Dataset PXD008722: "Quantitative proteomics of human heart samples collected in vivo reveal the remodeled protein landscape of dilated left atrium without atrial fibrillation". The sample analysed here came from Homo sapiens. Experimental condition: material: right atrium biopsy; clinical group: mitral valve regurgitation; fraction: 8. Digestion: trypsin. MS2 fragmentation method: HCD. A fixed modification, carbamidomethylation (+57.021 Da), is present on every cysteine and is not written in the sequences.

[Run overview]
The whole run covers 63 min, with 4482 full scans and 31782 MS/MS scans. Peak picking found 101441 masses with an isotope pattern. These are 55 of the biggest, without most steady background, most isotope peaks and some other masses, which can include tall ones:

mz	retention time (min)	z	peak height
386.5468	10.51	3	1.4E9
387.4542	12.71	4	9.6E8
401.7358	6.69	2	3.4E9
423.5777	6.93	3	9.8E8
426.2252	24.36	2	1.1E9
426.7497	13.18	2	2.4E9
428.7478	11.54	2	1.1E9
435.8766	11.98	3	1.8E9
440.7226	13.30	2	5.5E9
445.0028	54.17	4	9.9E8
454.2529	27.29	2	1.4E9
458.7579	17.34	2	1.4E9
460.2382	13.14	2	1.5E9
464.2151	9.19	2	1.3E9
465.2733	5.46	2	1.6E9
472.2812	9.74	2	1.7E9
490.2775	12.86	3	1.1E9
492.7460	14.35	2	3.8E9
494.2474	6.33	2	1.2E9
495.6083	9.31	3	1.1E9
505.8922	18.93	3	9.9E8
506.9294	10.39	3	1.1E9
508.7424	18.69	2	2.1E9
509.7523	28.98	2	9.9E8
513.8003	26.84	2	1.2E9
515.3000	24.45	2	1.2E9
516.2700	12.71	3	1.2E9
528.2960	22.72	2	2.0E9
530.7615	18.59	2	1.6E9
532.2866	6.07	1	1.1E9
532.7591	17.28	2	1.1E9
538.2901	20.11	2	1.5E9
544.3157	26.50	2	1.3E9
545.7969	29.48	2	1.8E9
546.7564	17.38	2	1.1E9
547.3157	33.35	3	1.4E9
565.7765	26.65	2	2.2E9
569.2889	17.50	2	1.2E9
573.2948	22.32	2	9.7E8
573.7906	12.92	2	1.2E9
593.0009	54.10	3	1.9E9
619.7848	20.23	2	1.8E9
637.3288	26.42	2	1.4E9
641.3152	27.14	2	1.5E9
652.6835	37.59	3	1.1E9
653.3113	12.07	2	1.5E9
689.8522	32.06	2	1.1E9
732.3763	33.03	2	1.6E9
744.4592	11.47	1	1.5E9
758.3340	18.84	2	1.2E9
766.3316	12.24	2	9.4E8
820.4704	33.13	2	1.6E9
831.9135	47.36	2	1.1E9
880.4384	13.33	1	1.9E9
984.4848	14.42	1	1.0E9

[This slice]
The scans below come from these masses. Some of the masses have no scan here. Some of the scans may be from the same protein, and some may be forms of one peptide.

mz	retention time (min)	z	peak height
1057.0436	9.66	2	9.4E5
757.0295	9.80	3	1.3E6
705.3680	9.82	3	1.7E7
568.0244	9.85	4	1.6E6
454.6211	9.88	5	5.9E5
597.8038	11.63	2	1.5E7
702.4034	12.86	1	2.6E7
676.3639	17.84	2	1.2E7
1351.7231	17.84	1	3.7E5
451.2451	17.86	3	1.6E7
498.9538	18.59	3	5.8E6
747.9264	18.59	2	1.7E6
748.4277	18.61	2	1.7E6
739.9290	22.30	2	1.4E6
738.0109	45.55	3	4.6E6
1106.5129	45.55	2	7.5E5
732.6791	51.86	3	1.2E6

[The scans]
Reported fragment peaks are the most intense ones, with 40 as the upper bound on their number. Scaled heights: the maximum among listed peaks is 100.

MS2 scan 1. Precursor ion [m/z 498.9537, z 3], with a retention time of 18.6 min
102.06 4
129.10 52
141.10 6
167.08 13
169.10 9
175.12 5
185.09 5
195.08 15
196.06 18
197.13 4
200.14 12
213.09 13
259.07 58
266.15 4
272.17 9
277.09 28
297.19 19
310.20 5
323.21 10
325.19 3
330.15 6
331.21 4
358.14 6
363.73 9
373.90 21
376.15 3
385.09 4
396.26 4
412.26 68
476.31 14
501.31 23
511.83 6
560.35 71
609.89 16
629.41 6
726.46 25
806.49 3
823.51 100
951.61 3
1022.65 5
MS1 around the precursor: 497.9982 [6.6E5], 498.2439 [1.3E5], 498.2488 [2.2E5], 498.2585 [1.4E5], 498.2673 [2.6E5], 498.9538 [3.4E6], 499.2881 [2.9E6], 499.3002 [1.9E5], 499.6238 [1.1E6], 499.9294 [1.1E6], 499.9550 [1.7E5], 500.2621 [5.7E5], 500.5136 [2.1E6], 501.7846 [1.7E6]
Match: EM[Oxidation]VPAKPPKGLVGR
ID confidence: 99%
From: 2-hydroxyacyl-CoA lyase 2 (ILVBL, A1L0T0)
Peaks accounted for: y1 = 175.12 | y3 = 331.21 | y5 = 501.31 | y6 = 629.41 | y7 = 726.46 | y7²⁺ = 363.73 | y8 = 823.51 | y8²⁺ = 412.26 | y9 = 951.61 | y9²⁺ = 476.31 | y10 = 1022.65 | y10²⁺ = 511.83 | y11²⁺ = 560.35 | y11³⁺ = 373.90 | y12²⁺ = 609.89 | b2 = 277.09 | b3 = 376.15 | y8-NH3 = 806.49 | b2-CH4SO = 213.09 | b2-H2O = 259.07 | b3-H2O = 358.14 | a1 = 102.06 | int(PA-CO) = 141.10 | int(PA) = 169.10 | int(VP) = 197.13 | int(AK) = 200.14 | int(PAK) = 297.19 | int(KPP) = 323.21 | int(VPAK) = 396.26

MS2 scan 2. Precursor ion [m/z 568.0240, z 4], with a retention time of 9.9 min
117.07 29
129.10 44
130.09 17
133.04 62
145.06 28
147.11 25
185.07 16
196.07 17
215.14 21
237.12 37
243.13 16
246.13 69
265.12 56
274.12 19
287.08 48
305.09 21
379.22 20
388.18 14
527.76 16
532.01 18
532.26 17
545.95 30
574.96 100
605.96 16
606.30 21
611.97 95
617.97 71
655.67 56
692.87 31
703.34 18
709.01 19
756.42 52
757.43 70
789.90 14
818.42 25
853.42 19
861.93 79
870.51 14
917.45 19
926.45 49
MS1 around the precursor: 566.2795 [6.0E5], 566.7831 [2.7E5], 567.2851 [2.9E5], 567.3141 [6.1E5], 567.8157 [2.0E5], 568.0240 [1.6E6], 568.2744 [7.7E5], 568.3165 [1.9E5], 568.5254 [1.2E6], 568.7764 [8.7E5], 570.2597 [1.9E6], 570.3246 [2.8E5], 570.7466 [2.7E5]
Match: GSCLESGGHSNDRNKGPQLQK
ID confidence: 90%
From: Uncharacterized protein FLJ45252 (Q6ZSR9)
Peaks accounted for: y1 = 147.11 | y12²⁺ = 692.87 | y14²⁺ = 789.90 | y15²⁺ = 818.42 | y15³⁺ = 545.95 | y16²⁺ = 861.93 | y16³⁺ = 574.96 | y17²⁺ = 926.45 | y17³⁺ = 617.97 | y18³⁺ = 655.67 | y19³⁺ = 709.01 | y19⁴⁺ = 532.01 | b2 = 145.06 | b3 = 305.09 | y1-H2O = 129.10 | y1-NH3 = 130.09 | y16-NH3²⁺ = 853.42 | y17-H2O²⁺ = 917.45 | b3-H2O = 287.08 | a2 = 117.07 | int(LE-CO) = 215.14 | int(LE) = 243.13 | int(CL-CO) = 246.13 | int(CL) = 274.12 | C(cam) immonium = 133.04 | y19⁴⁺ iso1 = 532.26

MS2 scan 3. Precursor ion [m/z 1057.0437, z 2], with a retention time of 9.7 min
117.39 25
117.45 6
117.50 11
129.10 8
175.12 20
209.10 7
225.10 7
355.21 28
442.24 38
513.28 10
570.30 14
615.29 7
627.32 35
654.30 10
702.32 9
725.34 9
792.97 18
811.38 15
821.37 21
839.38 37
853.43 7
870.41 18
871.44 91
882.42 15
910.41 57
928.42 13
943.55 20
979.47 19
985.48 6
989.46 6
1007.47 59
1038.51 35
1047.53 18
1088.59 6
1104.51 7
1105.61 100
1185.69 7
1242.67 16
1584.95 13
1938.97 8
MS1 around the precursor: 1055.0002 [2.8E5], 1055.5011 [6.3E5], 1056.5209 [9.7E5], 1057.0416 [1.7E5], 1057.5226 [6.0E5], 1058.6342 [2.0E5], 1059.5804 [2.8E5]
Match: GSIKEMSHHPPGHTVVKDR picked at isotope +1
ID confidence: 60%
From: Sarcoplasmic reticulum histidine-rich calcium-binding protein (HRC, P23327), if the peptide is right
Peaks accounted for: y1 = 175.12 | y10 = 1105.61 | y11 = 1242.67 | b8 = 870.41 | b9 = 1007.47 | b10 = 1104.51 | y10-NH3 = 1088.59 | b9-H2O = 989.46 | a9 = 979.47 | prec-H2O²⁺ = 1047.53

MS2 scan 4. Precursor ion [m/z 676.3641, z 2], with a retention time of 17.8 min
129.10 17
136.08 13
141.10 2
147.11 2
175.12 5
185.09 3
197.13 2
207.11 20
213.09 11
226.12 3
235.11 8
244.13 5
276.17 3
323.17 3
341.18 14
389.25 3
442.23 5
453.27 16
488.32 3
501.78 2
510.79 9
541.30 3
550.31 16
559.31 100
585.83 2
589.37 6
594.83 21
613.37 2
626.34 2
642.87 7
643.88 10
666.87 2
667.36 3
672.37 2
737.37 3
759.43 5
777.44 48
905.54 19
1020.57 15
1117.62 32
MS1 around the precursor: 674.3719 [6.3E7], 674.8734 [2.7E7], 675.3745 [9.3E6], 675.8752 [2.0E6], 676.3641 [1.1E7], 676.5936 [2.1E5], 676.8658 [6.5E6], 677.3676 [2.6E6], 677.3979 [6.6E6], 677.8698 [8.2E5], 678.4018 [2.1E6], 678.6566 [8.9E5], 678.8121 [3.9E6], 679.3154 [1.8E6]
Match: YAPDKTSTVLTR
ID confidence: 99%
From: PDZ and LIM domain protein 7 (PDLIM7, Q9NR12)
Peaks accounted for: y1 = 175.12 | y2 = 276.17 | y3 = 389.25 | y4 = 488.32 | y5 = 589.37 | y7 = 777.44 | y8 = 905.54 | y8²⁺ = 453.27 | y9 = 1020.57 | y9²⁺ = 510.79 | y10 = 1117.62 | y10²⁺ = 559.31 | y11²⁺ = 594.83 | b2 = 235.11 | y7-H2O = 759.43 | y9-H2O²⁺ = 501.78 | y10-H2O²⁺ = 550.31 | y11-H2O²⁺ = 585.83 | a2 = 207.11 | prec-H2O²⁺ = 667.36 | int(PD-CO) = 185.09 | int(PD) = 213.09 | int(DK) = 244.13 | int(PDK) = 341.18 | int(PDKT) = 442.23 | Y immonium = 136.08

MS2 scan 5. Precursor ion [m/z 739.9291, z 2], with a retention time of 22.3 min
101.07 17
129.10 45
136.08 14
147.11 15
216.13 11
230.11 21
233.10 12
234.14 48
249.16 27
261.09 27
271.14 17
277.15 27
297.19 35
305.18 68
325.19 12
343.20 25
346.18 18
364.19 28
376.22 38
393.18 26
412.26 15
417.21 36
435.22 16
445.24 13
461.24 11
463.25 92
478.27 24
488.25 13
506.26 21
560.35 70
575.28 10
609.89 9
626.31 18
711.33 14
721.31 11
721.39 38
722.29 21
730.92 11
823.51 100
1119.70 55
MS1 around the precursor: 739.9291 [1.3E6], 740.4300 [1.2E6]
Against scan 1, the neutral mass is about 16.00 Da lighter. The peaks in common include that scan's y8, y8²⁺, y11²⁺ and y12²⁺. Shifted by that mass: that scan's b2 to 261.09.
Match: EMVPAKPPKGLVGR
ID confidence: 60%
From: 2-hydroxyacyl-CoA lyase 2 (ILVBL, A1L0T0), if the peptide is right
Peaks accounted for: y8 = 823.51 | y8²⁺ = 412.26 | y11 = 1119.70 | y11²⁺ = 560.35 | y12²⁺ = 609.89 | b2 = 261.09 | b8-NH3²⁺ = 417.21 | a2 = 233.10 | prec-H2O²⁺ = 730.92 | int(PAK) = 297.19

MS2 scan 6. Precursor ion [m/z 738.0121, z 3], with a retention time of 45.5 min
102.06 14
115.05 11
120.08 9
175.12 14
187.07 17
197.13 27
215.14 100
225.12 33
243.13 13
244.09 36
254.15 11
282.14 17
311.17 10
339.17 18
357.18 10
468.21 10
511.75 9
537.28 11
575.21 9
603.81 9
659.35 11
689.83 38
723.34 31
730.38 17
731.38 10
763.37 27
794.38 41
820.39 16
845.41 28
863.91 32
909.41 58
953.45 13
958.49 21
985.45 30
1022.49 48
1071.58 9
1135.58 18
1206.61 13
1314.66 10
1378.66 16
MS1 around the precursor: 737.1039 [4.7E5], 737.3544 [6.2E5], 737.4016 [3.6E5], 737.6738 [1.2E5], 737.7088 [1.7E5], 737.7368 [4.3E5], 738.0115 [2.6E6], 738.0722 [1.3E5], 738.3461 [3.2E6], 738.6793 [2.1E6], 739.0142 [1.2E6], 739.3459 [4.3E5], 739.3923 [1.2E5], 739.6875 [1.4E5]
Match: ELGGESNFGDALLDAGESM[Oxidation]KR
ID confidence: 99%
From: Endophilin-A2 (SH3GL1, Q99961)
Peaks accounted for: y1 = 175.12 | y4 = 537.28 | y6 = 723.34 | y7 = 794.38 | y8 = 909.41 | y9 = 1022.49 | y9²⁺ = 511.75 | y10 = 1135.58 | y11 = 1206.61 | y11²⁺ = 603.81 | y13 = 1378.66 | y13²⁺ = 689.83 | y14²⁺ = 763.37 | y15²⁺ = 820.39 | y16²⁺ = 863.91 | y19²⁺ = 985.45 | b2 = 243.13 | b4 = 357.18 | y6-CH4SO = 659.35 | y7-CH4SO = 730.38 | y8-CH4SO = 845.41 | y9-CH4SO = 958.49 | y10-CH4SO = 1071.58 | y13-CH4SO = 1314.66 | y19-CH4SO²⁺ = 953.45 | b2-H2O = 225.12 | b3-H2O = 282.14 | b4-H2O = 339.17 | b5-H2O = 468.21 | a1 = 102.06 | a2 = 215.14 | int(GG) = 115.05 | int(GE) = 187.07 | int(GGE) = 244.09 | F immonium = 120.08

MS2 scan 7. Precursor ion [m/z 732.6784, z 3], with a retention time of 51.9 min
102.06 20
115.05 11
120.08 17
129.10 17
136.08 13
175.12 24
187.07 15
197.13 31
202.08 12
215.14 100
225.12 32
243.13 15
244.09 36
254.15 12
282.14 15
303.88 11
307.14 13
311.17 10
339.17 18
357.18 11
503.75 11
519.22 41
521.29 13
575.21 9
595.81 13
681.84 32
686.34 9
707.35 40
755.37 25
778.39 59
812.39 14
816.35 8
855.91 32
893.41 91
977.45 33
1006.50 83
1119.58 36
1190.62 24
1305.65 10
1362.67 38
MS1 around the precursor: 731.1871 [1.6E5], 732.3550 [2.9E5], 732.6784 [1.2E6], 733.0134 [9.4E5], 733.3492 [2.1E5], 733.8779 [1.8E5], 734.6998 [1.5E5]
Against scan 6, this peptide measures about 16.00 Da lighter. Shared peaks include scan 6's b2, b4 and y1. Moved by the same mass: scan 6's y4 to 521.29, y6 to 707.35, y7 to 778.39, y8 to 893.41, y9 to 1006.50.
Match: ELGGESNFGDALLDAGESMKR
ID confidence: 99%
From: Endophilin-A2 (SH3GL1, Q99961)
Peaks accounted for: y1 = 175.12 | y4 = 521.29 | y6 = 707.35 | y7 = 778.39 | y8 = 893.41 | y9 = 1006.50 | y9²⁺ = 503.75 | y10 = 1119.58 | y11 = 1190.62 | y11²⁺ = 595.81 | y12 = 1305.65 | y13 = 1362.67 | y13²⁺ = 681.84 | y14²⁺ = 755.37 | y15²⁺ = 812.39 | y16²⁺ = 855.91 | y19²⁺ = 977.45 | b2 = 243.13 | b4 = 357.18 | b2-H2O = 225.12 | b3-H2O = 282.14 | b4-H2O = 339.17 | b8-H2O = 816.35 | a1 = 102.06 | a2 = 215.14 | int(GG) = 115.05 | int(GE) = 187.07 | int(SN) = 202.08 | int(GGE) = 244.09 | F immonium = 120.08

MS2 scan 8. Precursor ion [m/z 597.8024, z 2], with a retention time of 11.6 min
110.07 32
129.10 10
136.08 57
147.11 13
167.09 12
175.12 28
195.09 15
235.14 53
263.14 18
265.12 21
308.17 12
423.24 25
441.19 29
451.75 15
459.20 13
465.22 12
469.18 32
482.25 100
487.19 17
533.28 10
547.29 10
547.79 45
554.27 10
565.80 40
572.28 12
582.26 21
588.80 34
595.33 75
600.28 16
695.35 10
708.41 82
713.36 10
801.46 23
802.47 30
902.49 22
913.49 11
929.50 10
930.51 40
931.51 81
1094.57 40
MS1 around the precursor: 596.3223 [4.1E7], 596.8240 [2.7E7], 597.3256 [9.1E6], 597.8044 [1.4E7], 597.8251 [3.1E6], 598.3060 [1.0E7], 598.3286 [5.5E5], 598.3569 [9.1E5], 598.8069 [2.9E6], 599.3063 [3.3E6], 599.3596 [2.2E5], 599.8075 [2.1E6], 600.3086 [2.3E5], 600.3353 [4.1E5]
Match: EYGHLLP[Oxidation]GHR
ID confidence: 70%
From: Sarcoplasmic reticulum histidine-rich calcium-binding protein (HRC, P23327), if the peptide is right
Peaks accounted for: y1 = 175.12 | y4 = 482.25 | y5 = 595.33 | y6 = 708.41 | y7²⁺ = 423.24 | y8 = 902.49 | y8²⁺ = 451.75 | y9²⁺ = 533.28 | b4 = 487.19 | b5 = 600.28 | b6 = 713.36 | y4-NH3 = 465.22 | b4-H2O = 469.18 | b5-H2O = 582.26 | b6-H2O = 695.35 | a2 = 265.12 | a4 = 459.20 | a5 = 572.28 | prec-H2O²⁺ = 588.80 | int(GH-CO) = 167.09 | int(GH) = 195.09 | int(GHL) = 308.17 | H immonium = 110.07 | Y immonium = 136.08

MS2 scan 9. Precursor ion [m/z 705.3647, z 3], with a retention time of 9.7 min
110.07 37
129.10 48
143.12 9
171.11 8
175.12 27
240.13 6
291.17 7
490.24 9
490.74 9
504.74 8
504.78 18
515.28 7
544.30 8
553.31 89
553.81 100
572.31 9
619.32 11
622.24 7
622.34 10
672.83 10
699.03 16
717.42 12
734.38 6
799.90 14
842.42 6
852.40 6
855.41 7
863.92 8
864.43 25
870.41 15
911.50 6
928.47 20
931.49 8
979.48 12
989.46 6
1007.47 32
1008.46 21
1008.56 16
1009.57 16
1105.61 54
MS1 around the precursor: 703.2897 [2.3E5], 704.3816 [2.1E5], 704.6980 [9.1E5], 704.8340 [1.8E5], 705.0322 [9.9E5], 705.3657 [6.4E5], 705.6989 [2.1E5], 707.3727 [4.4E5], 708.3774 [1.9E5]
Match: GSIKEMSHHPPGHTVVKDR picked at isotope +2
ID confidence: 90%
From: Sarcoplasmic reticulum histidine-rich calcium-binding protein (HRC, P23327)
Peaks accounted for: y1 = 175.12 | y6 = 717.42 | y8 = 911.50 | y9 = 1008.56 | y9²⁺ = 504.78 | y10 = 1105.61 | y10²⁺ = 553.31 | y15²⁺ = 863.92 | b5 = 515.28 | b8 = 870.41 | b9 = 1007.47 | y10-H2O²⁺ = 544.30 | y15-NH3²⁺ = 855.41 | b3-H2O = 240.13 | b8-H2O = 852.40 | b9-H2O = 989.46 | a8 = 842.42 | a9 = 979.48 | prec-NH3³⁺ = 699.03 | int(PPGHT) = 490.24 | H immonium = 110.07 | y10²⁺ iso1 = 553.81 | y15²⁺ iso1 = 864.43 | y9 iso1 = 1009.57

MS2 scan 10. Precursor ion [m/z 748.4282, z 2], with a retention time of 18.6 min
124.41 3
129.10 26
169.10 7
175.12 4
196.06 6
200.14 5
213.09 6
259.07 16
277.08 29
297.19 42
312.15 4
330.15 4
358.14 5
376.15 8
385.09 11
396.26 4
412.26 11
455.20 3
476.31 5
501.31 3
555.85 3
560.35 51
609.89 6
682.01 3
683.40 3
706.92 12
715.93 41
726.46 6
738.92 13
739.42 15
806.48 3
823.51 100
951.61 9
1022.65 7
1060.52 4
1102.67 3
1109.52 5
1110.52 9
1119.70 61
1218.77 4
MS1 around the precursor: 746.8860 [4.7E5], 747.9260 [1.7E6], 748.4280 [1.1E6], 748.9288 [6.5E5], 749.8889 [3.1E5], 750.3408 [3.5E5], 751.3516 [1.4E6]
Match: EM[Oxidation]VPAKPPKGLVGR picked at isotope +1
ID confidence: 99%
From: 2-hydroxyacyl-CoA lyase 2 (ILVBL, A1L0T0)
Peaks accounted for: y1 = 175.12 | y5 = 501.31 | y7 = 726.46 | y8 = 823.51 | y8²⁺ = 412.26 | y9 = 951.61 | y9²⁺ = 476.31 | y10 = 1022.65 | y11 = 1119.70 | y11²⁺ = 560.35 | y12 = 1218.77 | y12²⁺ = 609.89 | y13²⁺ = 683.40 | b2 = 277.08 | b3 = 376.15 | y8-NH3 = 806.48 | y11-NH3 = 1102.67 | b2-CH4SO = 213.09 | b2-H2O = 259.07 | b3-CH4SO = 312.15 | b3-H2O = 358.14 | b4-H2O = 455.20 | prec-CH4SO²⁺ = 715.93 | prec-H2O²⁺ = 738.92 | int(PA) = 169.10 | int(AK) = 200.14 | int(PAK) = 297.19 | int(VPAK) = 396.26 | prec-H2O²⁺ iso1 = 739.42

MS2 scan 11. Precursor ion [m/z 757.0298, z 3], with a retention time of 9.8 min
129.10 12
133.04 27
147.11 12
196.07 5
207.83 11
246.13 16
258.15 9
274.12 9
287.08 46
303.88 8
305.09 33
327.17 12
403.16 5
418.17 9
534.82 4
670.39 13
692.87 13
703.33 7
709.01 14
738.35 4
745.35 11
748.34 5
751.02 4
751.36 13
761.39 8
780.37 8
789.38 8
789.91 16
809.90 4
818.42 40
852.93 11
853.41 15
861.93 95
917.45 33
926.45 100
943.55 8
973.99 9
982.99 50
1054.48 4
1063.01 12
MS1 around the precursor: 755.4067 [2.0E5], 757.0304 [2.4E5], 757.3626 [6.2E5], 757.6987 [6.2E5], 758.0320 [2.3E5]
Same neutral mass as scan 2, in a different charge state and at about the same time. The peaks in common include scan 2's b3, y1, y12²⁺, y14²⁺, y15²⁺, y16²⁺, y17²⁺ and y19³⁺.
Match: GSCLESGGHSNDRNKGPQLQK
ID confidence: 99%
From: Uncharacterized protein FLJ45252 (Q6ZSR9)
Peaks accounted for: y1 = 147.11 | y6 = 670.39 | y9²⁺ = 534.82 | y12²⁺ = 692.87 | y13²⁺ = 761.39 | y14²⁺ = 789.91 | y15²⁺ = 818.42 | y16²⁺ = 861.93 | y17²⁺ = 926.45 | y18²⁺ = 982.99 | y19²⁺ = 1063.01 | y19³⁺ = 709.01 | b3 = 305.09 | b4 = 418.17 | y1-H2O = 129.10 | y2-NH3 = 258.15 | y15-NH3²⁺ = 809.90 | y16-H2O²⁺ = 852.93 | y16-NH3²⁺ = 853.41 | y17-H2O²⁺ = 917.45 | y18-H2O²⁺ = 973.99 | b3-H2O = 287.08 | prec-H2O³⁺ = 751.02 | prec-NH3³⁺ = 751.36 | int(CL-CO) = 246.13 | int(CL) = 274.12 | int(CLE) = 403.16 | C(cam) immonium = 133.04

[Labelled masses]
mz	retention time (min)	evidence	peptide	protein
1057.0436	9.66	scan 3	GSIKEMSHHPPGHTVVKDR picked at isotope +1 (uncertain)	HRC, if the peptide is right
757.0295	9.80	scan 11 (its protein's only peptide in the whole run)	GSCLESGGHSNDRNKGPQLQK	Uncharacterized protein FLJ45252 (Q6ZSR9) (rests on one peptide)
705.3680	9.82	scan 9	GSIKEMSHHPPGHTVVKDR picked at isotope +2	HRC
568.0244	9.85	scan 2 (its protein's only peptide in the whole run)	GSCLESGGHSNDRNKGPQLQK	Uncharacterized protein FLJ45252 (Q6ZSR9) (rests on one peptide)
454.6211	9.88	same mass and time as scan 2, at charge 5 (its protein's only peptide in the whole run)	GSCLESGGHSNDRNKGPQLQK	Uncharacterized protein FLJ45252 (Q6ZSR9) (rests on one peptide)
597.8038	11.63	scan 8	EYGHLLP[Oxidation]GHR (uncertain)	HRC, if the peptide is right
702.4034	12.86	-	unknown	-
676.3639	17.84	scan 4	YAPDKTSTVLTR	PDLIM7
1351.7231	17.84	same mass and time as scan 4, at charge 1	YAPDKTSTVLTR	PDLIM7
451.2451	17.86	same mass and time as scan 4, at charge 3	YAPDKTSTVLTR	PDLIM7
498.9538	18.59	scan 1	EM[Oxidation]VPAKPPKGLVGR	ILVBL
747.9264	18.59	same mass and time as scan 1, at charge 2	EM[Oxidation]VPAKPPKGLVGR	ILVBL
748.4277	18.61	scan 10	EM[Oxidation]VPAKPPKGLVGR picked at isotope +1	ILVBL
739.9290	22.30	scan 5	EMVPAKPPKGLVGR (uncertain)	ILVBL, if the peptide is right
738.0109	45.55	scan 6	ELGGESNFGDALLDAGESM[Oxidation]KR	SH3GL1
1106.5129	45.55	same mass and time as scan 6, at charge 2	ELGGESNFGDALLDAGESM[Oxidation]KR	SH3GL1
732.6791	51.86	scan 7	ELGGESNFGDALLDAGESMKR	SH3GL1